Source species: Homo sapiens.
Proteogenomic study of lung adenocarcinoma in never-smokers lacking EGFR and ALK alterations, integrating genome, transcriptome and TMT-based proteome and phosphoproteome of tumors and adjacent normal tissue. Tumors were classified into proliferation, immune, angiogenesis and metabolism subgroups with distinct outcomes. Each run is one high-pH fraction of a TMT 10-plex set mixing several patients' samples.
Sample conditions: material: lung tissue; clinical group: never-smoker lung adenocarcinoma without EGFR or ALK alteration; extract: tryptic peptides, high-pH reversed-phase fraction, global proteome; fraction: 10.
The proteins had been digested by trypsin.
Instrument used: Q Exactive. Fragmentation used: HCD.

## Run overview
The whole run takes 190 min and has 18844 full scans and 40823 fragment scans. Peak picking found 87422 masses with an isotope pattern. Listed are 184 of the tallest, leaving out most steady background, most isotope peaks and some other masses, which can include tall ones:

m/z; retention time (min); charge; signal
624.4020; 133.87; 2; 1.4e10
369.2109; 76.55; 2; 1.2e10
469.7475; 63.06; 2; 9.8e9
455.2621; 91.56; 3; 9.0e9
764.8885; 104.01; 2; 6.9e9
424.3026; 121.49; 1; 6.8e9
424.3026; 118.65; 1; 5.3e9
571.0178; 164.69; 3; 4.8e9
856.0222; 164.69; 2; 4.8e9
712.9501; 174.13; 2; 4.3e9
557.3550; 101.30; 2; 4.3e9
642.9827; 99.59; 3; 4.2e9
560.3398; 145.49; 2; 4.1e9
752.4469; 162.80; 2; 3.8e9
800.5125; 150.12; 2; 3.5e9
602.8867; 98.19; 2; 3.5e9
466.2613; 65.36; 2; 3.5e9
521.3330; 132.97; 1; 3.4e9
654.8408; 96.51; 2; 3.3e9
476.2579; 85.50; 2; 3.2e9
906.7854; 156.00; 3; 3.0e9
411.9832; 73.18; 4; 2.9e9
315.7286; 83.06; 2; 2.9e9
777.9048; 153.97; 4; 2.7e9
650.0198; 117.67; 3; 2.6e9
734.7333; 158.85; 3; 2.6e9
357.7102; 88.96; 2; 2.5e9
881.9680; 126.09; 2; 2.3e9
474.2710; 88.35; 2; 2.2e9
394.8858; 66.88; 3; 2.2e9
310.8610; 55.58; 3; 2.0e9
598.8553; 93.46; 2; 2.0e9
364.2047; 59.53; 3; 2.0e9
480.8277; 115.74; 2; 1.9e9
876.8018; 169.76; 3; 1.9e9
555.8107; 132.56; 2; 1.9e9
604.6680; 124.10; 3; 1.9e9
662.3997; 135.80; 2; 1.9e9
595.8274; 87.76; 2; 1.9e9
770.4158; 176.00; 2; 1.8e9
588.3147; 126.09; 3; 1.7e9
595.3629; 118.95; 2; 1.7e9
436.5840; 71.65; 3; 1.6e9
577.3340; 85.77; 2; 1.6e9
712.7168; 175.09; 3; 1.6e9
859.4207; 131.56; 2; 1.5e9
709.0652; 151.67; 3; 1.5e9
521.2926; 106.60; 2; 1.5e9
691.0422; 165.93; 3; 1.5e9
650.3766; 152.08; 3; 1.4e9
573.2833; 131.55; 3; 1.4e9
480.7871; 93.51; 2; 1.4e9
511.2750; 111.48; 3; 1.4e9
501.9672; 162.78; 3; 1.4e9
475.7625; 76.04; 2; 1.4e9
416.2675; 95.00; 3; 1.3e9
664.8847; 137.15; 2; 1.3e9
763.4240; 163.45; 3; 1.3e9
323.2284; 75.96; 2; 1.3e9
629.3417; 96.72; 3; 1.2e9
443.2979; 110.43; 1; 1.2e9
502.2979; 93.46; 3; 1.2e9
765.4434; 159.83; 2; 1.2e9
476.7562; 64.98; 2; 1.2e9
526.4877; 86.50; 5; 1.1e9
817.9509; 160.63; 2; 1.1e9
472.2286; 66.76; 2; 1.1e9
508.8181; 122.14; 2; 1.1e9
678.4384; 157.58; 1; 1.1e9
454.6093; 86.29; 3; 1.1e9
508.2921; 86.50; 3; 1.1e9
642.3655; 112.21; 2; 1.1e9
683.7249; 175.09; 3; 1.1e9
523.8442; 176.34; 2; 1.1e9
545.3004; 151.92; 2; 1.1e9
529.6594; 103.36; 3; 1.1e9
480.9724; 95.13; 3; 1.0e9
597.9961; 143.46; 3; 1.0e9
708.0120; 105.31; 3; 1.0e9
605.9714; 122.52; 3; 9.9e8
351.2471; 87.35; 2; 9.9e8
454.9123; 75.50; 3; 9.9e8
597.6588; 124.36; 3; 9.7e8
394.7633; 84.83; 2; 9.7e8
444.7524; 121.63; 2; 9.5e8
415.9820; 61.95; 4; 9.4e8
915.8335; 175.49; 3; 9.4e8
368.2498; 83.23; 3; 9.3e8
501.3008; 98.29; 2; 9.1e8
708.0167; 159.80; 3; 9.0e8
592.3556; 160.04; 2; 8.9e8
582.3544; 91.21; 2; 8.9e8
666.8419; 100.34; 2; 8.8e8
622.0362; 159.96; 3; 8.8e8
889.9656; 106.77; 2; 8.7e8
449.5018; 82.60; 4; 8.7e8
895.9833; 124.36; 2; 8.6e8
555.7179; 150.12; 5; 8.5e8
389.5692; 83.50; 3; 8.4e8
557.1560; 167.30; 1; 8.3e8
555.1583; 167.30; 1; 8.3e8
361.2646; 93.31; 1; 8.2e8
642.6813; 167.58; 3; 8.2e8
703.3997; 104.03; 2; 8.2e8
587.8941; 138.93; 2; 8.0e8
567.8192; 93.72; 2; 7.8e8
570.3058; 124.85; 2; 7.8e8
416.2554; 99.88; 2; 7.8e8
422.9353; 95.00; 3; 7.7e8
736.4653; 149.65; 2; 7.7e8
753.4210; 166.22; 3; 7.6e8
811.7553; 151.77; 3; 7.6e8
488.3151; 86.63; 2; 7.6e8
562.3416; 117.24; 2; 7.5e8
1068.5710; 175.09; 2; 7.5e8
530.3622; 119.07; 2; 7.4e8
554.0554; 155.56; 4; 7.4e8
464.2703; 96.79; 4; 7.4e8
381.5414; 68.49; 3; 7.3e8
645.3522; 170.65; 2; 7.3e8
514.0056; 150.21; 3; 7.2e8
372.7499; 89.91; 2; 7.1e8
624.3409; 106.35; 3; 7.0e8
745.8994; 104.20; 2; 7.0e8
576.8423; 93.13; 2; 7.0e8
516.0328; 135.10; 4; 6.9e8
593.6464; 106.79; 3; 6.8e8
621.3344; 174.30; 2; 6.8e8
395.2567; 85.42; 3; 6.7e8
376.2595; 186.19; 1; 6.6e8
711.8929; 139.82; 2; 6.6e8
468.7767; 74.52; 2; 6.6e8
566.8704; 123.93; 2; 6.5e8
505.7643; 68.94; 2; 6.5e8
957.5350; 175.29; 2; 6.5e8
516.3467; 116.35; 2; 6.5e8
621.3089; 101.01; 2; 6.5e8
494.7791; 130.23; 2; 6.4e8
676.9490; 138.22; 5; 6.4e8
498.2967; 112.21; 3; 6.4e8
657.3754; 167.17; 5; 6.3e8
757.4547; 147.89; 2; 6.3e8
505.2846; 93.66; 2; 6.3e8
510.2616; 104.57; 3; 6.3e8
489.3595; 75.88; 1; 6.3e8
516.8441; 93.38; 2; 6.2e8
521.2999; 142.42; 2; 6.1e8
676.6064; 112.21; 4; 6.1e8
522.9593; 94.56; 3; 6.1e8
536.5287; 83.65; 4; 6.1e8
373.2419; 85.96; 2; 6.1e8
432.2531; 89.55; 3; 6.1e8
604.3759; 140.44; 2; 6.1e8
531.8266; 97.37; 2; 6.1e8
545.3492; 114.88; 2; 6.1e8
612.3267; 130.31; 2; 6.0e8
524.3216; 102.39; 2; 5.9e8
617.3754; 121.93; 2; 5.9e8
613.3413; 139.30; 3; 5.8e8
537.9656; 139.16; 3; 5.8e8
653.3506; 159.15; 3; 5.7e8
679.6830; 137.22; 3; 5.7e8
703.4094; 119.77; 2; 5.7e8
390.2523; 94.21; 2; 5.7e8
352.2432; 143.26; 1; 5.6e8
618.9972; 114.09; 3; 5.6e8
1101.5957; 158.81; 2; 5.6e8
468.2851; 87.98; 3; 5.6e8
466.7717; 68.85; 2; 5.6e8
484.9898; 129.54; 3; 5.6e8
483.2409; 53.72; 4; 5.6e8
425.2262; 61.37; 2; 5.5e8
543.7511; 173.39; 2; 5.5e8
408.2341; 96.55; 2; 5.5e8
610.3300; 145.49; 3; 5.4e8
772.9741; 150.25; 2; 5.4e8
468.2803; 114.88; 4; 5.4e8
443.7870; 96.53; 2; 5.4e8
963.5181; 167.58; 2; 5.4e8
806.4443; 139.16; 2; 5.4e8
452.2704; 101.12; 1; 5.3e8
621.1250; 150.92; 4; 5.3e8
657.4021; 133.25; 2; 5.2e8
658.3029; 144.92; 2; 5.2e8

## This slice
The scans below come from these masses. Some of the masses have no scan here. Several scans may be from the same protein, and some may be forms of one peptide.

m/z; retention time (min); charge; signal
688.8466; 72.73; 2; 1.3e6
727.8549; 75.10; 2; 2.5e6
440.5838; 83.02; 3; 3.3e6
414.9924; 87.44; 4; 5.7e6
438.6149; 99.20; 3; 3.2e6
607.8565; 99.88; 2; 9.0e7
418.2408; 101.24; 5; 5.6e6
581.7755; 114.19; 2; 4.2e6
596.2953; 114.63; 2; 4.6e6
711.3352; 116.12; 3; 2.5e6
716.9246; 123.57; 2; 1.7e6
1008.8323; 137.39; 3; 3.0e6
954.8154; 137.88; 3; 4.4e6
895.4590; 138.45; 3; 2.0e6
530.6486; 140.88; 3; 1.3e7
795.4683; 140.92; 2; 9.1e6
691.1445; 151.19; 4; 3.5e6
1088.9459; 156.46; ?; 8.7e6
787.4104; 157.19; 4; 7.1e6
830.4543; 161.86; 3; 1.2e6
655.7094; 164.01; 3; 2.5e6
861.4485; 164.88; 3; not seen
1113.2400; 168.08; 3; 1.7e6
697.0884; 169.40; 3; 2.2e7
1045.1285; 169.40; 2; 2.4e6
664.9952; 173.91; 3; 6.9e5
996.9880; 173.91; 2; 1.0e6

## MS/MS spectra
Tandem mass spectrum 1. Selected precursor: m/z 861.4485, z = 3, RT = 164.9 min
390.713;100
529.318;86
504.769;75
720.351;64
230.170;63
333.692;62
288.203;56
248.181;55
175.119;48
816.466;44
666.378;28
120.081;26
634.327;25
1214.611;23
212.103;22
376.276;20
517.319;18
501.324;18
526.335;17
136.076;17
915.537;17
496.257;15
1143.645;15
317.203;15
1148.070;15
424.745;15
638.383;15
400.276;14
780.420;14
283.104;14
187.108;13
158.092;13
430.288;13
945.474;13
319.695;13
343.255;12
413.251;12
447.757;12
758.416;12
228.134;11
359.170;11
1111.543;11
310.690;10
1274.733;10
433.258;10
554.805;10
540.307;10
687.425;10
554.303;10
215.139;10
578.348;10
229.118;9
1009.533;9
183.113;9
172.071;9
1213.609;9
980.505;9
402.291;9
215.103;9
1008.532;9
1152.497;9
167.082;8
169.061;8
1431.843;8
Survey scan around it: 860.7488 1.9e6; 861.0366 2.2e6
Ion assignments:
* 390.713 = y6^2+
* 720.351 = y12^2+
* 230.170 = intact tag
* 288.203 = y2
* 175.119 = y1
* 816.466 = b6
* 634.327 = y10^2+
* 517.319 = b3
* 136.076 = immonium Y
* 915.537 = b7
* 1143.645 = b9
* 317.203 = b1
* 1148.070 = b19^2+
* 780.420 = y6
* 158.092 = y1-NH3
* 430.288 = b2
* 945.474 = b16^2+
* 1111.543 = y9
* 687.425 = b5
* 980.505 = y8
* 402.291 = a2
Best match: [TMT6plex]-SLSLGEVLDGDRMAESLYEIR (99%)

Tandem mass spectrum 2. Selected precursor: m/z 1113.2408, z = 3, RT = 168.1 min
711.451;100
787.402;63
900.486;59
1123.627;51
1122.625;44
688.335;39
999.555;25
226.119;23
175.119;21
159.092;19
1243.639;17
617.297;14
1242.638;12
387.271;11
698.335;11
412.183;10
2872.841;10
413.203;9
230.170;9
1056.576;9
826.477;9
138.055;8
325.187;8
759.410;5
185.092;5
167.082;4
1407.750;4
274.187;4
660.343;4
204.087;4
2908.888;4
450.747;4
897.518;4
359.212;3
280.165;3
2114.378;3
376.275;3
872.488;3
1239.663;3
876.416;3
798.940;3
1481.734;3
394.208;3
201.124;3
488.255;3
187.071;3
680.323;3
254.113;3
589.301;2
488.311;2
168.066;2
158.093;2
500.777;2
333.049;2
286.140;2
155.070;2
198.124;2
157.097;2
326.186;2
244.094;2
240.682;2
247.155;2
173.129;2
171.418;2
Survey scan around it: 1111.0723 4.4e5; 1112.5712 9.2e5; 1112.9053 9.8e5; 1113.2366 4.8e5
Ion assignments:
* 711.451 = y6
* 787.402 = b5
* 900.486 = b6
* 1123.627 = y10 M+1
* 1122.625 = y10
* 688.335 = b4
* 999.555 = b7
* 226.119 = PQ internal
* 175.119 = y1
* 159.092 = immonium W
* 1243.639 = b10 M+1
* 617.297 = b3
* 1242.638 = b10
* 387.271 = y3
* 412.183 = DPQA internal
* 413.203 = PSLD internal
* 230.170 = intact tag
* 1056.576 = b8
* 826.477 = y7
* 325.187 = PQV internal
* 759.410 = a5
* 185.092 = SP internal
* 167.082 = SP-H2O internal
* 1407.750 = y13
* 274.187 = y2
* 660.343 = a4
* 897.518 = y8
* 359.212 = b1
* 872.488 = a6
* 201.124 = SL internal
* 488.255 = b2
* 187.071 = GE internal
* 589.301 = a3
* 158.093 = y1-NH3
* 286.140 = LDG internal
* 198.124 = PQ-CO internal
* 157.097 = VG internal
* 244.094 = GGE internal
* 173.129 = SL-CO internal
Best match: [TMT6plex]-EEEAVLVGGEWSPSLDGLDPQADPQVLVR selected as M+3 (99%)

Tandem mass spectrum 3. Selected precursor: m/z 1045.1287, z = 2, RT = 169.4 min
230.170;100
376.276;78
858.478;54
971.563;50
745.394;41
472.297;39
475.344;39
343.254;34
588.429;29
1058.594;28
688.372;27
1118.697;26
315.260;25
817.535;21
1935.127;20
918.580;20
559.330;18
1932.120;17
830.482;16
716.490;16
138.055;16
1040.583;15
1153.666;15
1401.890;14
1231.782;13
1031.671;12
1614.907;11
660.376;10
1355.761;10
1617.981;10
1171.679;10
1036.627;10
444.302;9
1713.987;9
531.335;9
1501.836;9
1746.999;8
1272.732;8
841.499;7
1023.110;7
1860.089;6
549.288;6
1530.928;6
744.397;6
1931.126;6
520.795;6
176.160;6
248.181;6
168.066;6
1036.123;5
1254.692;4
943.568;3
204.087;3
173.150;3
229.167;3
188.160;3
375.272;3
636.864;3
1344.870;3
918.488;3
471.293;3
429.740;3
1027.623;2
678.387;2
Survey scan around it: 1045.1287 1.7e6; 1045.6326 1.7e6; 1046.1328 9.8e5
Ion assignments:
* 230.170 = intact tag
* 376.276 = y1
* 858.478 = b6
* 971.563 = b7
* 745.394 = b5
* 472.297 = b2
* 475.344 = y2
* 343.254 = b1
* 588.429 = y3
* 1058.594 = b8
* 688.372 = b4
* 1118.697 = y8
* 315.260 = a1
* 817.535 = y5
* 918.580 = y6
* 559.330 = b3
* 830.482 = a6
* 716.490 = y4
* 1040.583 = b8-H2O
* 1153.666 = b9-H2O
* 1401.890 = y11
* 1231.782 = y9
* 1031.671 = y7
* 1614.907 = b13
* 660.376 = a4
* 1355.761 = b11-H2O
* 1171.679 = b9
* 1036.627 = p-NH3^2+
* 444.302 = a2
* 1713.987 = b14
* 531.335 = a3
* 1501.836 = b12
* 1746.999 = y14
* 1272.732 = b10
* 1530.928 = y12
* 1036.123 = p-H2O^2+
* 943.568 = a7
* 1344.870 = y10
Best match: [TMT6plex]-IESEGLLSLTTQLVK[TMT6plex] (99%)

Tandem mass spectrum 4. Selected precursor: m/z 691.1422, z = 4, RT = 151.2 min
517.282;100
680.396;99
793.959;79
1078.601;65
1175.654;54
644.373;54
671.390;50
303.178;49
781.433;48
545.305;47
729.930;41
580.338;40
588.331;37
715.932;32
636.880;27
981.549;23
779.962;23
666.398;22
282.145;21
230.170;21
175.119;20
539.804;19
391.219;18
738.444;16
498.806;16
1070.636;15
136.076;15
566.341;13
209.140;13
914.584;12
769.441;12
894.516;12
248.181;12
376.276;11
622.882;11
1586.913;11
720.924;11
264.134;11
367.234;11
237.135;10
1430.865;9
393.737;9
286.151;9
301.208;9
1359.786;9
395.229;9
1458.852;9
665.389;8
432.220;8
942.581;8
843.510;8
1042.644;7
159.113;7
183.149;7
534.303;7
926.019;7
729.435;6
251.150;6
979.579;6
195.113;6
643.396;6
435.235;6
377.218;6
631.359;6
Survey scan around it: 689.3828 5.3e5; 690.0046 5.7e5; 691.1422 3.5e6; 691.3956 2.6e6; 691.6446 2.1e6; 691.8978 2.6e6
Ion assignments:
* 517.282 = b3
* 680.396 = b10^2+
* 793.959 = b12^2+
* 1078.601 = y9
* 1175.654 = y10
* 644.373 = y5
* 671.390 = b10-H2O^2+
* 303.178 = y2
* 781.433 = y6
* 545.305 = y4
* 729.930 = b11^2+
* 580.338 = b8^2+
* 588.331 = y10^2+
* 636.880 = b9^2+
* 981.549 = y8
* 282.145 = PPS internal
* 230.170 = intact tag
* 175.119 = y1
* 539.804 = y9^2+
* 391.219 = y6^2+
* 498.806 = b7^2+
* 136.076 = immonium Y
* 209.140 = HV-CO internal
* 769.441 = b5-NH3
* 894.516 = y7
* 1586.913 = b12
* 720.924 = b11-H2O^2+
* 264.134 = PPS-H2O internal
* 237.135 = HV internal
* 1430.865 = a11
* 393.737 = b5^2+
* 286.151 = y2-NH3
* 301.208 = b1
* 1359.786 = b10
* 395.229 = PPSL internal
* 1458.852 = b11
* 432.220 = y3
* 534.303 = PSLHV internal
* 926.019 = b15-NH3^2+
* 251.150 = LH internal
* 979.579 = b7-NH3
* 195.113 = PP internal
* 435.235 = PSLH internal
* 631.359 = PPSLHV internal
Best match: [TMT6plex]-ATDLRPIYISVQPPSLHVLEQR (99%)

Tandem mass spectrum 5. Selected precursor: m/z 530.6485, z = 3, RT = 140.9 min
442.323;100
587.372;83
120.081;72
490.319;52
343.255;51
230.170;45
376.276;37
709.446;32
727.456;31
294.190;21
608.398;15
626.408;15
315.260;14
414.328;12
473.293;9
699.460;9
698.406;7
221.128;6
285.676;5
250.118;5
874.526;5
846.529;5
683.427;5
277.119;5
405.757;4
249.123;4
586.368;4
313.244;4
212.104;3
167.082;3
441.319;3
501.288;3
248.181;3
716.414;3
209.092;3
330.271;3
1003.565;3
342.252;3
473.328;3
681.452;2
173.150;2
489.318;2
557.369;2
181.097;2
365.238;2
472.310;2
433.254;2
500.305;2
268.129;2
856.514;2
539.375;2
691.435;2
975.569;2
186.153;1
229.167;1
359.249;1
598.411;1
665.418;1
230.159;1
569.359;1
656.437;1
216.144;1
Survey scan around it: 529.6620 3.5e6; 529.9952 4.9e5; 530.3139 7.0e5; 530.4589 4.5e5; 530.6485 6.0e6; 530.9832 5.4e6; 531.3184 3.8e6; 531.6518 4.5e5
Ion assignments:
* 442.323 = b2
* 587.372 = y3
* 120.081 = immonium F
* 490.319 = y2
* 343.255 = b1
* 230.170 = intact tag
* 376.276 = y1
* 709.446 = b5-H2O
* 727.456 = b5
* 294.190 = y3^2+
* 608.398 = b4-H2O
* 626.408 = b4
* 315.260 = a1
* 414.328 = a2
* 473.293 = y2-NH3
* 699.460 = a5
* 698.406 = y4-H2O
* 221.128 = TF-CO internal
* 285.676 = y3-NH3^2+
* 874.526 = b6
* 846.529 = a6
* 277.119 = FE internal
* 249.123 = TF internal
* 212.104 = PN internal
* 716.414 = y4
* 1003.565 = b7
* 472.310 = y2-H2O
* 856.514 = b6-H2O
* 539.375 = b3
* 975.569 = a7
* 359.249 = y1-NH3
* 598.411 = a4
* 569.359 = y3-H2O
Best match: [TMT6plex]-LVPSTFEPNK[TMT6plex] (99%)

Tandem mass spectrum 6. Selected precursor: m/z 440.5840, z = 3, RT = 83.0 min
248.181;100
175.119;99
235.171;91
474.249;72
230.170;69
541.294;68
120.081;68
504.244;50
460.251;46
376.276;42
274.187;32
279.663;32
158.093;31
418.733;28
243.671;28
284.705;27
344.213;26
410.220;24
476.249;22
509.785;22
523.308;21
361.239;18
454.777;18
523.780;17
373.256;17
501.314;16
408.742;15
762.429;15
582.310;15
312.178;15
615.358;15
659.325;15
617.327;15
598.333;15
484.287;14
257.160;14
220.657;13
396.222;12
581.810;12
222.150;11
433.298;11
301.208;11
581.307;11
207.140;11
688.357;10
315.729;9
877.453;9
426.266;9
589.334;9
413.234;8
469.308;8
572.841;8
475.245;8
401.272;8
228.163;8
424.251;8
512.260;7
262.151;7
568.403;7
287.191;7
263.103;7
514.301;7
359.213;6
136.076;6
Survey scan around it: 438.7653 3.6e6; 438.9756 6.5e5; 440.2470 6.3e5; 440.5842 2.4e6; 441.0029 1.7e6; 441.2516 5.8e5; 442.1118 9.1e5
Ion assignments:
* 175.119 = y1
* 474.249 = b6^2+
* 230.170 = intact tag
* 541.294 = b3-NH3
* 120.081 = immonium F
* 274.187 = y2
* 279.663 = b3^2+
* 158.093 = y1-NH3
* 410.220 = b5^2+
* 523.780 = b7^2+
* 373.256 = y3
* 501.314 = y4
* 762.429 = y6
* 615.358 = y5
* 598.333 = y5-NH3
* 484.287 = y4-NH3
* 257.160 = y2-NH3
* 222.150 = b2^2+
* 688.357 = b4-NH3
* 877.453 = y7
* 426.266 = b2-NH3
* 287.191 = b1
* 263.103 = DF internal
Best match: [TMT6plex]-GRDFNQVVR (99%)

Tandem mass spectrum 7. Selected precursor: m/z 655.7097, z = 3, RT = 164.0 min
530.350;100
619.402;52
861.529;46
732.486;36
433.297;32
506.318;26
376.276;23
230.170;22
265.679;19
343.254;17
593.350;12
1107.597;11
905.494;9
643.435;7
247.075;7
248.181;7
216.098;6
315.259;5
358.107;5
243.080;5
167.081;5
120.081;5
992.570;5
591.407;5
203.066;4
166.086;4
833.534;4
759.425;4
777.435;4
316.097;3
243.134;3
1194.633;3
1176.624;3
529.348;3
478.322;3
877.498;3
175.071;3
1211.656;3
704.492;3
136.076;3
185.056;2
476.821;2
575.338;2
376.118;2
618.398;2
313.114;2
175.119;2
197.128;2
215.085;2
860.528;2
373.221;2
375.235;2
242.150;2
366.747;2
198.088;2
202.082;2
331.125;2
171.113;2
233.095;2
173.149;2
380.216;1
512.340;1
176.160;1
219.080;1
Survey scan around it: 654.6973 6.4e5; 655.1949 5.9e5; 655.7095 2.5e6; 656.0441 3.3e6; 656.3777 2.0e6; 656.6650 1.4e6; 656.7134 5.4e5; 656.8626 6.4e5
Ion assignments:
* 530.350 = y3
* 619.402 = b3
* 861.529 = b5
* 732.486 = b4
* 433.297 = y2
* 506.318 = b2
* 376.276 = y1
* 230.170 = intact tag
* 265.679 = y3^2+
* 343.254 = b1
* 1107.597 = b7
* 643.435 = y4
* 247.075 = MD internal
* 216.098 = SQ internal
* 315.259 = a1
* 358.107 = EMD-H2O internal
* 992.570 = b6
* 591.407 = a3
* 203.066 = DS internal
* 833.534 = a5
* 243.134 = IE internal
* 1194.633 = b8
* 1176.624 = b8-H2O
* 478.322 = a2
* 175.071 = DS-CO internal
* 704.492 = a4
* 136.076 = immonium Y
* 185.056 = DS-H2O internal
* 376.118 = EMD internal
* 313.114 = DSQ-H2O internal
* 242.150 = QL internal
* 198.088 = SQ-H2O internal
* 331.125 = DSQ internal
* 512.340 = y3-H2O
* 219.080 = MD-CO internal
Best match: [TMT6plex]-LYLIEMDSQLPGK[TMT6plex] (99%)

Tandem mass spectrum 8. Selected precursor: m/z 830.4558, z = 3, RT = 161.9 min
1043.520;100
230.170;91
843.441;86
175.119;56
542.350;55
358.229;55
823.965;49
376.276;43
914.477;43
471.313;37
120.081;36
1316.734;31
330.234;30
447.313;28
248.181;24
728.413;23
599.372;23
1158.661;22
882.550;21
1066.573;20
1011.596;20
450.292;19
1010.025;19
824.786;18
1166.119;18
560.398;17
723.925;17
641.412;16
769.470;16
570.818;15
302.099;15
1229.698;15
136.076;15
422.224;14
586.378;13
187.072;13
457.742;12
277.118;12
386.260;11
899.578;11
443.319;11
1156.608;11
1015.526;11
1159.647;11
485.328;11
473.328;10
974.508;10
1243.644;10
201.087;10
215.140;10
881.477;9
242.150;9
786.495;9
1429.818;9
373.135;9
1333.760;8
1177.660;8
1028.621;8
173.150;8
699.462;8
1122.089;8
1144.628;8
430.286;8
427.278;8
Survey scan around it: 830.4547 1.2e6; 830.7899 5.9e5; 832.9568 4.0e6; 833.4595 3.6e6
Ion assignments:
* 1043.520 = b8
* 230.170 = intact tag
* 843.441 = b6
* 175.119 = y1
* 542.350 = b3
* 358.229 = b1
* 823.965 = y14^2+
* 914.477 = b7
* 471.313 = b2
* 120.081 = immonium F
* 1316.734 = y11-NH3
* 330.234 = a1
* 728.413 = b5
* 599.372 = b4
* 1158.661 = y9-NH3
* 882.550 = y7-NH3
* 1066.573 = y19^2+
* 1011.596 = y8-NH3
* 450.292 = y7^2+
* 1010.025 = y18^2+
* 824.786 = p-NH3^3+
* 723.925 = y12^2+
* 641.412 = y5-NH3
* 769.470 = y6-NH3
* 302.099 = GED internal
* 1229.698 = y10-NH3
* 187.072 = GE internal
* 277.118 = FE internal
* 899.578 = y7
* 443.319 = a2
* 1156.608 = b9
* 1015.526 = a8
* 974.508 = y17^2+
* 1243.644 = b10
* 201.087 = AE internal
* 215.140 = TI internal
* 881.477 = y15^2+
* 242.150 = LQ internal
* 786.495 = y6
* 1429.818 = y12-NH3
* 373.135 = AGED internal
* 1333.760 = y11
* 1028.621 = y8
* 427.278 = y3-NH3
Best match: [TMT6plex]-QLAGEDAEISAFELQTILRR (99%)

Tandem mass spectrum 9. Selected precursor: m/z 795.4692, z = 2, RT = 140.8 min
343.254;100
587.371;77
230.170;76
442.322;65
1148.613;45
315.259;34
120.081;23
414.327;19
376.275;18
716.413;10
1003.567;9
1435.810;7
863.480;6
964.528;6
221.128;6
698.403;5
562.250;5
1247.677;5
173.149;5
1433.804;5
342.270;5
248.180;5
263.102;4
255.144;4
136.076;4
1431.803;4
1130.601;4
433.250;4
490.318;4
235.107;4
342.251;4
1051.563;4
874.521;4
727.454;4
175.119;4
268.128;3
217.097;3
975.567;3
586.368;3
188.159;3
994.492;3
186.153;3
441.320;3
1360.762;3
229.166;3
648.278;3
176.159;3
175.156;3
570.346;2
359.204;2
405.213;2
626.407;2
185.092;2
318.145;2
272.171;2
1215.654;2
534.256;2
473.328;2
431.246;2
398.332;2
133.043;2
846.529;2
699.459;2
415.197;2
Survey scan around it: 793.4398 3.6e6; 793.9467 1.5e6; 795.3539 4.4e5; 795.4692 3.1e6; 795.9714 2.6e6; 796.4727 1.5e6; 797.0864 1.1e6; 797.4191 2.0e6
The same neutral mass as scan 5, in a different charge state and at about the same time. Shared peaks include scan 5's b4, b5, b6, b7, y1, y2, y3 and y4.
Ion assignments:
* 343.254 = b1
* 587.371 = y3
* 230.170 = intact tag
* 442.322 = b2
* 1148.613 = y8
* 315.259 = a1
* 120.081 = immonium F
* 414.327 = a2
* 376.275 = y1
* 716.413 = y4
* 1003.567 = b7
* 863.480 = y5
* 964.528 = y6
* 698.403 = y4-H2O
* 562.250 = PSTFE internal
* 1247.677 = y9
* 1130.601 = y8-H2O
* 490.318 = y2
* 1051.563 = y7
* 874.521 = b6
* 727.454 = b5
* 975.567 = a7
* 570.346 = y3-NH3
* 626.407 = b4
* 185.092 = PS internal
* 846.529 = a6
* 699.459 = a5
Best match: [TMT6plex]-LVPSTFEPNK[TMT6plex] (99%)

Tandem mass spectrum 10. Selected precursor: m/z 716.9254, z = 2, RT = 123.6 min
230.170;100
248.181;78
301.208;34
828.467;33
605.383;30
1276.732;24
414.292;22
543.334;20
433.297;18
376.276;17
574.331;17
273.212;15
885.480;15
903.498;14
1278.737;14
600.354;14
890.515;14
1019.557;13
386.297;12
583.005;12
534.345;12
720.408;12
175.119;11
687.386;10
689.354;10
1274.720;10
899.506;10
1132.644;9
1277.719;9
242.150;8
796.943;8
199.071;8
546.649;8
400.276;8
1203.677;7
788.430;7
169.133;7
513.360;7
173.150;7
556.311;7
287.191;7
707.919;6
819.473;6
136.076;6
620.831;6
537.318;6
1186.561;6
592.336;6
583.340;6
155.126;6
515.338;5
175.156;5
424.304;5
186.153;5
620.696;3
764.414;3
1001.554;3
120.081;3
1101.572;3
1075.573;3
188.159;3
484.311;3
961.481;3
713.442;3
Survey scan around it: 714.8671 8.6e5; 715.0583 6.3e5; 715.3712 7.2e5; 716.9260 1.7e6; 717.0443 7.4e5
Ion assignments:
* 230.170 = intact tag
* 301.208 = b1
* 828.467 = b6
* 605.383 = y4
* 414.292 = b2
* 543.334 = b3
* 433.297 = y2
* 376.276 = y1
* 273.212 = a1
* 600.354 = b4
* 890.515 = y7
* 1019.557 = y8
* 386.297 = a2
* 534.345 = y3
* 720.408 = y5
* 899.506 = b7
* 1132.644 = y9
* 707.919 = p-H2O^2+
* 515.338 = a3
* 1001.554 = y8-H2O
* 713.442 = b5
Best match: [TMT6plex]-AIEGLDATGK[TMT6plex] (99%)

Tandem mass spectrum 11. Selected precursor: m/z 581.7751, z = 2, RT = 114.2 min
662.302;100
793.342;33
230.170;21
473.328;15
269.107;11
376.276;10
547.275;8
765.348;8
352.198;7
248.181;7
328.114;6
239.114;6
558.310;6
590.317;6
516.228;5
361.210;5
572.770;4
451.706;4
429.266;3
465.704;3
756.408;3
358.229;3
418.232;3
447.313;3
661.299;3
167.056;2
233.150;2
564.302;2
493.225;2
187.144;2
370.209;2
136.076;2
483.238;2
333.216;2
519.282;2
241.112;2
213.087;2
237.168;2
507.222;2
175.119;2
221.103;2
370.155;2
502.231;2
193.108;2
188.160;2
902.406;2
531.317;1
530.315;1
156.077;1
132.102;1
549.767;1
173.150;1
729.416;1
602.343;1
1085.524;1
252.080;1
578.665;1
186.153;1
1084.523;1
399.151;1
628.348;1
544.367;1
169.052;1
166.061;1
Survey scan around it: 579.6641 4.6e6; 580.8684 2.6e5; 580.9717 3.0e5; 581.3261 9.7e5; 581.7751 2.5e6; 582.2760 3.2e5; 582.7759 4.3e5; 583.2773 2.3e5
Ion assignments:
* 662.302 = b4
* 793.342 = b5
* 230.170 = intact tag
* 269.107 = MH internal
* 547.275 = b3
* 765.348 = a5
* 352.198 = y3-H2O
* 239.114 = HT internal
* 516.228 = b7^2+
* 361.210 = b1
* 572.770 = p-H2O^2+
* 465.704 = b6^2+
* 418.232 = b2
* 233.150 = y2
* 370.209 = y3
* 483.238 = y4-H2O
* 333.216 = a1
* 519.282 = a3
* 241.112 = MH-CO internal
* 507.222 = b7-H2O^2+
* 221.103 = HT-H2O internal
* 370.155 = MHT internal
* 132.102 = y1
Best match: [TMT6plex]-MGEDMHTI (99%)

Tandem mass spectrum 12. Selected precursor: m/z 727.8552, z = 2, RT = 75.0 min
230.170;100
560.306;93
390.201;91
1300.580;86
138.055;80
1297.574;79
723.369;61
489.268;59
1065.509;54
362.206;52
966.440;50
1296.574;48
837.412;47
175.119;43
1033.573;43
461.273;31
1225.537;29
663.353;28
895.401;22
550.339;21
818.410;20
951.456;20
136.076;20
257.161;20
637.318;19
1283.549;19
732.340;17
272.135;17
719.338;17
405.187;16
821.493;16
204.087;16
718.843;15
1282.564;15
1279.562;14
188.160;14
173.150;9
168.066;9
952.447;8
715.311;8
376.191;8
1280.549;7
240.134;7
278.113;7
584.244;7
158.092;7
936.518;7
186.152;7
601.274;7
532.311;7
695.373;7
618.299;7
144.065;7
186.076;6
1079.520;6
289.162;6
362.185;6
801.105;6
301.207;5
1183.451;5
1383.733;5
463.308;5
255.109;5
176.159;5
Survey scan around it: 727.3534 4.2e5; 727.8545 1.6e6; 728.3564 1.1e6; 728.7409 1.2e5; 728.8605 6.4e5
Ion assignments:
* 230.170 = intact tag
* 560.306 = b3
* 390.201 = b1
* 723.369 = b4
* 489.268 = b2
* 1065.509 = y9
* 362.206 = a1
* 966.440 = y8
* 837.412 = b5
* 175.119 = y1
* 461.273 = a2
* 895.401 = y7
* 951.456 = b6
* 136.076 = immonium Y
* 732.340 = y6
* 272.135 = y2-NH3
* 719.338 = p-NH3^2+
* 718.843 = p-H2O^2+
* 715.311 = y6-NH3
* 376.191 = y3
* 278.113 = YN internal
* 158.092 = y1-NH3
* 601.274 = y5-NH3
* 532.311 = a3
* 695.373 = a4
* 618.299 = y5
* 1079.520 = b7
* 289.162 = y2
Best match: [TMT6plex]-C[Carbamidomethyl]VAYNNQSNR (99%)

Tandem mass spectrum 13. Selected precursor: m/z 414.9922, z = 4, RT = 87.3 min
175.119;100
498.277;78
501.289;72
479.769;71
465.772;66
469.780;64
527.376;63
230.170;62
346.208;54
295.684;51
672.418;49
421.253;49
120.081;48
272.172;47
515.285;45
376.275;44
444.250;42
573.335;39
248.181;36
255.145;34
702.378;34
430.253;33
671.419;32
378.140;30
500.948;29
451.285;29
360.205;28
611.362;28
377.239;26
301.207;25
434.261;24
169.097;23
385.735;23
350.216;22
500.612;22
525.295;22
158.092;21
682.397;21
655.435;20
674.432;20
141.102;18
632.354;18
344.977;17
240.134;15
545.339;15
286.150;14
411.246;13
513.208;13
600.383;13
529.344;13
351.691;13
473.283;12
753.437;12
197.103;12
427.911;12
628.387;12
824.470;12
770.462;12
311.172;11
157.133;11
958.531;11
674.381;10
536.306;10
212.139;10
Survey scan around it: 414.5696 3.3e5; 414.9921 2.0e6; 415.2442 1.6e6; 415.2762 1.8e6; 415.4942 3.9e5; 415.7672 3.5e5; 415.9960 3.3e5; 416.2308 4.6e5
Ion assignments:
* 175.119 = y1
* 498.277 = y4-NH3
* 479.769 = b7^2+
* 469.780 = y9^2+
* 230.170 = intact tag
* 295.684 = b3^2+
* 421.253 = y8^2+
* 120.081 = immonium F
* 272.172 = y2
* 515.285 = b8^2+
* 444.250 = b6^2+
* 573.335 = b3-NH3
* 255.145 = y2-NH3
* 702.378 = b4-NH3
* 360.205 = b4^2+
* 611.362 = y5-NH3
* 377.239 = b1
* 434.261 = b2
* 169.097 = PA internal
* 385.735 = y7^2+
* 350.216 = y6^2+
* 525.295 = y10-H2O^2+
* 158.092 = y1-NH3
* 682.397 = y6-NH3
* 141.102 = PA-CO internal
* 632.354 = y12-NH3^2+
* 240.134 = PAA internal
* 286.150 = RE internal
* 411.246 = y3-NH3
* 351.691 = b4-NH3^2+
* 753.437 = y7-NH3
* 628.387 = y5
* 824.470 = y8-NH3
* 770.462 = y7
* 311.172 = PAAA internal
* 958.531 = b7
Best match: [TMT6plex]-FGREPAAAISRPR (99%)

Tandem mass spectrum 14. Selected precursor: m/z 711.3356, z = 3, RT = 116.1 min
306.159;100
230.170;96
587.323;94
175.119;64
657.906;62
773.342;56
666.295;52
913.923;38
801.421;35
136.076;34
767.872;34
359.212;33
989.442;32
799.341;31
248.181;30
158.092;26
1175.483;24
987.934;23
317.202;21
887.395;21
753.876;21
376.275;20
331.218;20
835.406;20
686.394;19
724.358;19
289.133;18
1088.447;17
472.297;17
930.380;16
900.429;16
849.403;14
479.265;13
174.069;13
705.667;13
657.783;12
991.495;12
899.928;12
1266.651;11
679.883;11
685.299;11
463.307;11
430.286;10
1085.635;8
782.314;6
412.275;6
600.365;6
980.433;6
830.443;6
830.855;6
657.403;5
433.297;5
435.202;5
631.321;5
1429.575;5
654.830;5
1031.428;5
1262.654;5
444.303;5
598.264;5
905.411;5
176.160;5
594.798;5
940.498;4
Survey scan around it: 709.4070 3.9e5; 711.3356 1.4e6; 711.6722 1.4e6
Ion assignments:
* 306.159 = y2
* 230.170 = intact tag
* 587.323 = b3
* 175.119 = y1
* 773.342 = y13^2+
* 666.295 = y11^2+
* 913.923 = b14^2+
* 801.421 = b5
* 136.076 = immonium Y
* 767.872 = b12^2+
* 359.212 = b1
* 799.341 = y6
* 158.092 = y1-NH3
* 1175.483 = y10
* 887.395 = y15^2+
* 331.218 = a1
* 686.394 = b4
* 724.358 = b11^2+
* 289.133 = y2-NH3
* 1088.447 = y9
* 472.297 = b2
* 930.380 = y7
* 849.403 = b13^2+
* 479.265 = b6^2+
* 705.667 = p-NH3^3+
* 657.783 = y11-NH3^2+
* 685.299 = y5
* 782.314 = y6-NH3
* 830.855 = y14^2+
* 435.202 = y3
* 1429.575 = y12-NH3
* 1031.428 = y8
* 444.303 = a2
* 598.264 = y4
* 905.411 = b14-NH3^2+
* 940.498 = b6-NH3
Best match: [TMT6plex]-EIDVDRSGTMNSYEMR (99%)

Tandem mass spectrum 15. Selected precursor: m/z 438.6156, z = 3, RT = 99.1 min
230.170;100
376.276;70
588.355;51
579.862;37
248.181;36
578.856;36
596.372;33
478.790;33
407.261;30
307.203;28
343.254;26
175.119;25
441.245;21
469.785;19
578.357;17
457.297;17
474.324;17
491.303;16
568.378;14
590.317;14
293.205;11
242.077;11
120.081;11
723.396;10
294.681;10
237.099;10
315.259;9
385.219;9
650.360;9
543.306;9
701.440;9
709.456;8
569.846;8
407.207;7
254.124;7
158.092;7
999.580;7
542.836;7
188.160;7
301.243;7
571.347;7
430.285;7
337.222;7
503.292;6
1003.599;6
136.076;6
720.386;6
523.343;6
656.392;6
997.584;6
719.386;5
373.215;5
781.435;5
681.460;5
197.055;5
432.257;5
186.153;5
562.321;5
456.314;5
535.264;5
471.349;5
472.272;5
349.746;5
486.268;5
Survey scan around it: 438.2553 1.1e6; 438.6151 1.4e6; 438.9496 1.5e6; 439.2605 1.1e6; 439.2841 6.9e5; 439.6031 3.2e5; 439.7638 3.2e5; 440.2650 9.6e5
Ion assignments:
* 230.170 = intact tag
* 376.276 = y1
* 588.355 = y3
* 596.372 = b3-NH3
* 307.203 = b3^2+
* 343.254 = b1
* 469.785 = b6^2+
* 457.297 = b2
* 491.303 = y2
* 294.681 = y3^2+
* 315.259 = a1
* 701.440 = y4
* 709.456 = b4-NH3
Best match: [TMT6plex]-INRLPDK[TMT6plex] (99%)

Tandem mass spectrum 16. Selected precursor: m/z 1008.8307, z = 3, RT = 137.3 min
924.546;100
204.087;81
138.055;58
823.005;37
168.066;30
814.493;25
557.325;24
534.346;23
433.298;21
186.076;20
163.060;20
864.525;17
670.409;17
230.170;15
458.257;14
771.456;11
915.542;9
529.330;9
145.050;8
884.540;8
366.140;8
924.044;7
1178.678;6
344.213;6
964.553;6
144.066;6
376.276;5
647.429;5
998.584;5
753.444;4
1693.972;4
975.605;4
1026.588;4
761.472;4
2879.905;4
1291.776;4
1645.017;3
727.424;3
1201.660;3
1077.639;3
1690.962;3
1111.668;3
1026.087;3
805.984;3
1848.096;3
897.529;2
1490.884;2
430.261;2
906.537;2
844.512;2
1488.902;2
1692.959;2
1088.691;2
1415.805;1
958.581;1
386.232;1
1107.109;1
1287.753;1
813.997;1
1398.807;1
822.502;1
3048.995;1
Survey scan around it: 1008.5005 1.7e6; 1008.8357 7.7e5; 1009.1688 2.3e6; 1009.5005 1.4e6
Ion assignments:
* 924.546 = Y1^2+
* 204.087 = oxonium HexNAc
* 138.055 = oxonium HexNAc fragment
* 823.005 = Y0^2+
* 168.066 = oxonium HexNAc-2H2O
* 557.325 = b3
* 534.346 = y3
* 433.298 = y2
* 186.076 = oxonium HexNAc-H2O
* 670.409 = b4
* 230.170 = intact tag
* 458.257 = b2
* 771.456 = b5
* 529.330 = a3
* 884.540 = b6
* 366.140 = oxonium HexHexNAc
* 344.213 = b1
* 144.066 = oxonium HexNAc fragment
* 376.276 = y1
* 647.429 = y4
* 998.584 = b7
* 753.444 = b5-H2O
* 975.605 = y7
* 1026.588 = Y2^2+ M+1
* 761.472 = y5
* 1645.017 = Y0
* 1111.668 = b8
* 1026.087 = Y2^2+
* 1848.096 = Y1
* 430.261 = a2
* 1088.691 = y8
* 958.581 = y7-NH3
* 1107.109 = Y3^2+
Best match: [TMT6plex]-NNVITLN[Glycan:HexNAc2Hex6]ITGK[TMT6plex] selected as M+1 (90%)

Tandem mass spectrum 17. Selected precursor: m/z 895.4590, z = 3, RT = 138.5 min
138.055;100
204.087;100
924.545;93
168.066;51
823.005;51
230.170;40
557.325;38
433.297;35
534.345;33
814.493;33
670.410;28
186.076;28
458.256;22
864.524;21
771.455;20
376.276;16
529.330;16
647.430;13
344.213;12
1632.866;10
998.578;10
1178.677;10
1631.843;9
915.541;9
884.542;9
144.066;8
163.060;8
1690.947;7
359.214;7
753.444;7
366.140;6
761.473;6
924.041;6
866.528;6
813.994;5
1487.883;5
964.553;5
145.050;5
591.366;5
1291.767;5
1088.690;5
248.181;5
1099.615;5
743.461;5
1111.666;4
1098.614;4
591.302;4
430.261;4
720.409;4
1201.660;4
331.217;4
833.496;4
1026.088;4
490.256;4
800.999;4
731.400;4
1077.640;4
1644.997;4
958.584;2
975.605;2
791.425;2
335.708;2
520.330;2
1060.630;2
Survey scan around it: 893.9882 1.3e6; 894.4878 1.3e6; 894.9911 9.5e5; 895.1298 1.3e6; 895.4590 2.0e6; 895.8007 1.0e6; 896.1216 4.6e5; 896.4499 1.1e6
Ion assignments:
* 138.055 = oxonium HexNAc fragment
* 204.087 = oxonium HexNAc
* 924.545 = Y1^2+
* 168.066 = oxonium HexNAc-2H2O
* 823.005 = Y0^2+
* 230.170 = intact tag
* 557.325 = b3
* 433.297 = y2
* 534.345 = y3
* 670.410 = b4
* 186.076 = oxonium HexNAc-H2O
* 458.256 = b2
* 771.455 = b5
* 376.276 = y1
* 529.330 = a3
* 647.430 = y4
* 344.213 = b1
* 998.578 = b7
* 884.542 = b6
* 144.066 = oxonium HexNAc fragment
* 753.444 = b5-H2O
* 366.140 = oxonium HexHexNAc
* 761.473 = y5
* 866.528 = b6-H2O
* 1088.690 = y8
* 743.461 = y5-H2O
* 1111.666 = b8
* 430.261 = a2
* 1026.088 = Y2^2+
* 1644.997 = Y0
* 958.584 = y7-NH3
* 975.605 = y7
Best match: [TMT6plex]-NNVITLNITGK[TMT6plex], glycosylated (about 1038 Da of glycan, composition uncertain), taking the precursor as the M+1 isotope peak (90%)

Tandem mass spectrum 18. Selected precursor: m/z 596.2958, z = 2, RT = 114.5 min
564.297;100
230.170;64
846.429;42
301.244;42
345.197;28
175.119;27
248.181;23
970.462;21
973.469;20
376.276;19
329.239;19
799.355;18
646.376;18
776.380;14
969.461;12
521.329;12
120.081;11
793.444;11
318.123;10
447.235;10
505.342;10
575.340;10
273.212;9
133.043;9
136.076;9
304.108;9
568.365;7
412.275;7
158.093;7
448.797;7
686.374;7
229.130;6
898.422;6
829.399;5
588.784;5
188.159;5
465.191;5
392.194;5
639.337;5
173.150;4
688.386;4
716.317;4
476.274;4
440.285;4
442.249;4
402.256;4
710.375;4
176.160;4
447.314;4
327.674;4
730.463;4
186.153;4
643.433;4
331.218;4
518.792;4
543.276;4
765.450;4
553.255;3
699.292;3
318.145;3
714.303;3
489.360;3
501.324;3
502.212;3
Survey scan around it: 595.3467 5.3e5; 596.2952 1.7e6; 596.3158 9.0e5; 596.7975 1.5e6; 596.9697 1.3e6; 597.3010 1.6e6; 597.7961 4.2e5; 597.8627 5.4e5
Ion assignments:
* 564.297 = p-CH4SO^2+
* 230.170 = intact tag
* 301.244 = a1
* 175.119 = y1
* 329.239 = b1
* 799.355 = y6-CH4SO
* 646.376 = b4-CH4SO
* 120.081 = immonium F
* 793.444 = b5-CH4SO
* 318.123 = y2-NH3
* 575.340 = b3-CH4SO
* 133.043 = immonium C(cam)
* 136.076 = immonium Y
* 412.275 = b2-CH4SO
* 158.093 = y1-NH3
* 465.191 = y3-NH3
* 639.337 = b3
* 716.317 = y5
* 476.274 = b2
* 710.375 = b4
* 553.255 = y4
* 699.292 = y5-NH3
Best match: [TMT6plex]-VM[Oxidation]YAFC[Carbamidomethyl]R (99%)

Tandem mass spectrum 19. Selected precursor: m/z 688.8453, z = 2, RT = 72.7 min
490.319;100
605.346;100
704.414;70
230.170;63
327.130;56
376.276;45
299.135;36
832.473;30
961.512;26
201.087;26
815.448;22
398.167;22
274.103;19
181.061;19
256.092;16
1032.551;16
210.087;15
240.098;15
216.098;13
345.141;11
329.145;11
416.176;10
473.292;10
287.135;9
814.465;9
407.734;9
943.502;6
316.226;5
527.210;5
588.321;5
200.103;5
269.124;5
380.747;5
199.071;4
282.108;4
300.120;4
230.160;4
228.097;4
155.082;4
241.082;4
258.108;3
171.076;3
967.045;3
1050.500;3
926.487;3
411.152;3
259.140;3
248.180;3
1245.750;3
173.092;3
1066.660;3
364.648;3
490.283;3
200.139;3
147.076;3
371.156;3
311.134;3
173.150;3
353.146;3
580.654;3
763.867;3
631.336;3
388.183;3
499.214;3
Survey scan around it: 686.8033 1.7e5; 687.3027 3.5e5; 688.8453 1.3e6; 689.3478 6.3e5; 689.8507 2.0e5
Ion assignments:
* 490.319 = y2
* 605.346 = y3
* 704.414 = y4
* 230.170 = intact tag
* 327.130 = b4-H2O
* 376.276 = y1
* 832.473 = y5
* 961.512 = y6
* 201.087 = AE internal
* 815.448 = y5-NH3
* 398.167 = b5-H2O
* 274.103 = b3
* 256.092 = b3-H2O
* 1032.551 = y7
* 240.098 = EQ-H2O internal
* 216.098 = SGA internal
* 345.141 = b4
* 329.145 = AEQ internal
* 416.176 = b5
* 473.292 = y2-NH3
* 287.135 = SGAA internal
* 814.465 = y5-H2O
* 407.734 = y5-H2O^2+
* 943.502 = y6-H2O
* 527.210 = b6-H2O
* 588.321 = y3-NH3
* 200.103 = GAA internal
* 199.071 = b2-H2O
* 258.108 = EQ internal
* 173.092 = AE-CO internal
* 311.134 = AEQ-H2O internal
* 388.183 = a5
Best match: ESGAAEQVDNK[TMT6plex] (99%)

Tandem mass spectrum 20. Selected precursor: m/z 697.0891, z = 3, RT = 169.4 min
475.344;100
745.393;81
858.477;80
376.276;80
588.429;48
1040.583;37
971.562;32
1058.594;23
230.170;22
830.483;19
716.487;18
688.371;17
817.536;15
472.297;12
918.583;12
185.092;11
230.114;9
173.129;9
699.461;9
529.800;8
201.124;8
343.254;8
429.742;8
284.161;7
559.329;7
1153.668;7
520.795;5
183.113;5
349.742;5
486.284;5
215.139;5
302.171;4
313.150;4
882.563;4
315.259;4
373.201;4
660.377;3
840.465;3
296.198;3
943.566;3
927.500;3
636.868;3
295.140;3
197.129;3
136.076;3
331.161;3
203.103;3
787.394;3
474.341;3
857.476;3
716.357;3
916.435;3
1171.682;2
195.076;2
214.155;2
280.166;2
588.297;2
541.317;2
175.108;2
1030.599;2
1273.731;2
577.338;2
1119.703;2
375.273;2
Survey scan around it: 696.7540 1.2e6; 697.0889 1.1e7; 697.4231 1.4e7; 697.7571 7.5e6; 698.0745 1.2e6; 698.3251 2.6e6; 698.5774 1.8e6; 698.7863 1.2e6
The same neutral mass as scan 3, in a different charge state and at about the same time. Recurring here: that scan's b8, b9, y1, y2, y3, y4, y5 and y6.
Ion assignments:
* 475.344 = y2
* 745.393 = b5
* 858.477 = b6
* 376.276 = y1
* 588.429 = y3
* 1040.583 = b8-H2O
* 971.562 = b7
* 1058.594 = b8
* 230.170 = intact tag
* 830.483 = a6
* 716.487 = y4
* 688.371 = b4
* 817.536 = y5
* 472.297 = b2
* 918.583 = y6
* 185.092 = TT-H2O internal
* 230.114 = TQ internal
* 173.129 = LS-CO internal
* 699.461 = y4-NH3
* 201.124 = LS internal
* 343.254 = b1
* 284.161 = SLT-H2O internal
* 559.329 = b3
* 1153.668 = b9-H2O
* 183.113 = LS-H2O internal
* 215.139 = LT internal
* 302.171 = SLT internal
* 313.150 = TTQ-H2O internal
* 315.259 = a1
* 660.377 = a4
* 840.465 = b6-H2O
* 943.566 = a7
* 197.129 = LT-H2O internal
* 331.161 = TTQ internal
* 203.103 = TT internal
* 1171.682 = b9
* 541.317 = b3-H2O
* 175.108 = TT-CO internal
* 1030.599 = a8
Best match: [TMT6plex]-IESEGLLSLTTQLVK[TMT6plex] (99%)

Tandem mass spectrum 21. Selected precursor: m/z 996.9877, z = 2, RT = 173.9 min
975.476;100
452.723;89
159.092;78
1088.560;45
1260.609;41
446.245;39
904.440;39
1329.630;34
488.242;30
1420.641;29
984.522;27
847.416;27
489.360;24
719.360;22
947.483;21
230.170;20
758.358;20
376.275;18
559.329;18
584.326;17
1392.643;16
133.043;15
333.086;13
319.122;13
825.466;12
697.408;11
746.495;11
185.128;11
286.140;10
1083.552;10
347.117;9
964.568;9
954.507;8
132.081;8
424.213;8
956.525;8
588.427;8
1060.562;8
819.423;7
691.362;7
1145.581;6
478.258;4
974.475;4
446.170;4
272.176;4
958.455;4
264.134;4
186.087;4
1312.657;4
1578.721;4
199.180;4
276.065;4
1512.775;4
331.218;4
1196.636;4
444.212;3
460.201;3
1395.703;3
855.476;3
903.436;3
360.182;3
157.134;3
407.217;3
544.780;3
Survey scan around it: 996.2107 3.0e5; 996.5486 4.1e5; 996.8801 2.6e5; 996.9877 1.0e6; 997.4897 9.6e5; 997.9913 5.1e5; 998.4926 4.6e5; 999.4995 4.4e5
Ion assignments:
* 975.476 = b7
* 159.092 = immonium W
* 1088.560 = b8
* 1260.609 = b10
* 446.245 = b2
* 904.440 = b6
* 1420.641 = b11
* 847.416 = b5
* 719.360 = b4
* 947.483 = a7
* 230.170 = intact tag
* 559.329 = b3
* 1392.643 = a11
* 133.043 = immonium C(cam)
* 333.086 = GDC[Carbamidomethyl] internal
* 319.122 = C[Carbamidomethyl]W-CO internal
* 185.128 = AL internal
* 286.140 = LGD internal
* 347.117 = C[Carbamidomethyl]W internal
* 1060.562 = a8
* 819.423 = a5
* 691.362 = a4
* 1145.581 = b9
* 446.170 = LGDC[Carbamidomethyl] internal
* 958.455 = b7-NH3
* 186.087 = QG internal
* 276.065 = DC[Carbamidomethyl] internal
* 331.218 = b1
* 460.201 = C[Carbamidomethyl]WL internal
* 157.134 = AL-CO internal
Best match: [TMT6plex]-TDIC[Carbamidomethyl]QGALGDC[Carbamidomethyl]WLLAA (99%)

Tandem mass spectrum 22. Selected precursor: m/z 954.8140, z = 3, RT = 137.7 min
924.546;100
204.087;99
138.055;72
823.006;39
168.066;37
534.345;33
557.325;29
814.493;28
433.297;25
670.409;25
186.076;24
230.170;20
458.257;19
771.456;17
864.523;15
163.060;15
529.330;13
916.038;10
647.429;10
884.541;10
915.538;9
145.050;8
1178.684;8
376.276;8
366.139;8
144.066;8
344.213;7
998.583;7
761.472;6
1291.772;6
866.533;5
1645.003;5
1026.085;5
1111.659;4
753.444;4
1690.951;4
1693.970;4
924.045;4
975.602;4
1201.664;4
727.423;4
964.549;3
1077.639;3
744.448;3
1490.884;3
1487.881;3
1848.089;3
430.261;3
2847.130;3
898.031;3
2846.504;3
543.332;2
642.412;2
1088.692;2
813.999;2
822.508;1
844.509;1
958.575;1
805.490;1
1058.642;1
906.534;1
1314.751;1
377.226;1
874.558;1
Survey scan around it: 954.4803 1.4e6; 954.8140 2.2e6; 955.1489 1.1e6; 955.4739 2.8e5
Ion assignments:
* 924.546 = Y1^2+
* 204.087 = oxonium HexNAc
* 138.055 = oxonium HexNAc fragment
* 823.006 = Y0^2+
* 168.066 = oxonium HexNAc-2H2O
* 534.345 = y3
* 557.325 = b3
* 433.297 = y2
* 670.409 = b4
* 186.076 = oxonium HexNAc-H2O
* 230.170 = intact tag
* 458.257 = b2
* 771.456 = b5
* 529.330 = a3
* 647.429 = y4
* 884.541 = b6
* 376.276 = y1
* 366.139 = oxonium HexHexNAc
* 144.066 = oxonium HexNAc fragment
* 344.213 = b1
* 998.583 = b7
* 761.472 = y5
* 866.533 = b6-H2O
* 1645.003 = Y0
* 1026.085 = Y2^2+
* 1111.659 = b8
* 753.444 = b5-H2O
* 975.602 = y7
* 744.448 = y5-NH3
* 1848.089 = Y1
* 430.261 = a2
* 642.412 = a4
* 1088.692 = y8
* 958.575 = y7-NH3
* 874.558 = y6
Best match: [TMT6plex]-NNVITLN[Glycan:HexNAc2Hex5]ITGK[TMT6plex] selected as M+1 (90%)

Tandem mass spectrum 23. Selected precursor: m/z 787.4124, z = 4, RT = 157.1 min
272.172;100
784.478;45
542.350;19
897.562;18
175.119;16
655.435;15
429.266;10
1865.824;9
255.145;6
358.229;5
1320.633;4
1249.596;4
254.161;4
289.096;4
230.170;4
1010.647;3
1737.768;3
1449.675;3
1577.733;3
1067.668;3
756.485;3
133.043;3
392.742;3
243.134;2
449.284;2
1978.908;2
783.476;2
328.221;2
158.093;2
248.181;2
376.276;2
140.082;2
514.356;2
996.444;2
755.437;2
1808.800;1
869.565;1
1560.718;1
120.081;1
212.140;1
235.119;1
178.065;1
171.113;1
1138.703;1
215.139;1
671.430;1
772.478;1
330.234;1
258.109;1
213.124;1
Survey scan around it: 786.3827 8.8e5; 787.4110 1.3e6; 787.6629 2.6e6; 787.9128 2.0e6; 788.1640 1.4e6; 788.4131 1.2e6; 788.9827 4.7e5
Ion assignments:
* 272.172 = y2
* 784.478 = b5
* 542.350 = b3
* 897.562 = b6
* 175.119 = y1
* 655.435 = b4
* 429.266 = b2
* 255.145 = y2-NH3
* 358.229 = b1
* 1249.596 = y11-H2O
* 254.161 = y2-H2O
* 289.096 = C[Carbamidomethyl]Q internal
* 230.170 = intact tag
* 1010.647 = b7
* 1067.668 = b8
* 756.485 = a5
* 133.043 = immonium C(cam)
* 243.134 = LE internal
* 158.093 = y1-NH3
* 514.356 = a3
* 869.565 = a6
* 120.081 = immonium F
* 235.119 = PH internal
* 171.113 = LG internal
* 1138.703 = b9
* 215.139 = LE-CO internal
* 330.234 = a1
* 258.109 = QE internal
Best match: [TMT6plex]-QALLELLGAC[Carbamidomethyl]QEAPRPHLGEFEADPR (90%)

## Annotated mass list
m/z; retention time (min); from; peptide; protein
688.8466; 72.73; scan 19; ESGAAEQVDNK[TMT6plex]; ANKFY1
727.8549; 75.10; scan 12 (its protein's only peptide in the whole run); [TMT6plex]-C[Carbamidomethyl]VAYNNQSNR; UTP4 (rests on one peptide)
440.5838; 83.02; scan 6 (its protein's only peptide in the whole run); [TMT6plex]-GRDFNQVVR; MAP4K3 (rests on one peptide)
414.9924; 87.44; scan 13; [TMT6plex]-FGREPAAAISRPR; DBNL
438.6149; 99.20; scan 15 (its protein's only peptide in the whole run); [TMT6plex]-INRLPDK[TMT6plex]; STON2 (rests on one peptide)
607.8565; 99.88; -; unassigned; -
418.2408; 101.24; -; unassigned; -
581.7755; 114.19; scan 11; [TMT6plex]-MGEDMHTI; CAPN2
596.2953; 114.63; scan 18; [TMT6plex]-VM[Oxidation]YAFC[Carbamidomethyl]R; DBNL
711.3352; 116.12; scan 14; [TMT6plex]-EIDVDRSGTMNSYEMR; CAPN2
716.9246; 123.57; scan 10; [TMT6plex]-AIEGLDATGK[TMT6plex]; CMPK2
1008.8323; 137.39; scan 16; [TMT6plex]-NNVITLN[Glycan:HexNAc2Hex6]ITGK[TMT6plex] selected as M+1; GLB1
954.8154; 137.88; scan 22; [TMT6plex]-NNVITLN[Glycan:HexNAc2Hex5]ITGK[TMT6plex] selected as M+1; GLB1
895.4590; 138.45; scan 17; [TMT6plex]-NNVITLNITGK[TMT6plex] carrying about 1038 Da of N-glycan of unsettled composition, taking the precursor as the M+1 isotope peak; GLB1
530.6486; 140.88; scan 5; [TMT6plex]-LVPSTFEPNK[TMT6plex]; CAPN2
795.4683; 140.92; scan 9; [TMT6plex]-LVPSTFEPNK[TMT6plex]; CAPN2
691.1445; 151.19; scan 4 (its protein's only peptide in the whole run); [TMT6plex]-ATDLRPIYISVQPPSLHVLEQR; GUK1 (rests on one peptide)
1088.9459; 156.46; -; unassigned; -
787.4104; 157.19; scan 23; [TMT6plex]-QALLELLGAC[Carbamidomethyl]QEAPRPHLGEFEADPR; CMPK2
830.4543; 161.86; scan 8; [TMT6plex]-QLAGEDAEISAFELQTILRR; CAPN2
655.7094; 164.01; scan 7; [TMT6plex]-LYLIEMDSQLPGK[TMT6plex]; ANKFY1
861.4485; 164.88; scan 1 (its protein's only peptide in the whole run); [TMT6plex]-SLSLGEVLDGDRMAESLYEIR; TM9SF1 (rests on one peptide)
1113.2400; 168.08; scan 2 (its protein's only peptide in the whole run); [TMT6plex]-EEEAVLVGGEWSPSLDGLDPQADPQVLVR selected as M+3; CCAR2 (rests on one peptide)
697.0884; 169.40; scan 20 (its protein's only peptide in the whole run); [TMT6plex]-IESEGLLSLTTQLVK[TMT6plex]; MRPS27 (rests on one peptide)
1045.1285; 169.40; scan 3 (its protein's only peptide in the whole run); [TMT6plex]-IESEGLLSLTTQLVK[TMT6plex]; MRPS27 (rests on one peptide)
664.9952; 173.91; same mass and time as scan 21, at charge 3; [TMT6plex]-TDIC[Carbamidomethyl]QGALGDC[Carbamidomethyl]WLLAA; CAPN2 (or a close relative)
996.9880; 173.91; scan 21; [TMT6plex]-TDIC[Carbamidomethyl]QGALGDC[Carbamidomethyl]WLLAA; CAPN2 (or a close relative)

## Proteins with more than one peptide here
- Scans 5, 8, 9, 11, 14 and 21: 5 peptides of Calpain-2 catalytic subunit (CAPN2, P17655). These scans cover residues 95-110, 422-429, 484-493, 540-559 and 613-628 of its 700 residues. 1 of the peptides could also come from a close relative.
- Scans 7 and 19: 2 peptides of Rabankyrin-5 (ANKFY1, Q9P2R3). These scans cover residues 236-248 and 860-870 of its 1169 residues.
- Scans 10 and 23: 2 peptides of UMP-CMP kinase 2, mitochondrial (CMPK2, Q5EBM0). These scans cover residues 144-169 and 256-265 of its 449 residues.
- Scans 13 and 18: 2 peptides of Drebrin-like protein (DBNL, Q9UJU6). These scans cover residues 62-68 and 297-309 of its 430 residues.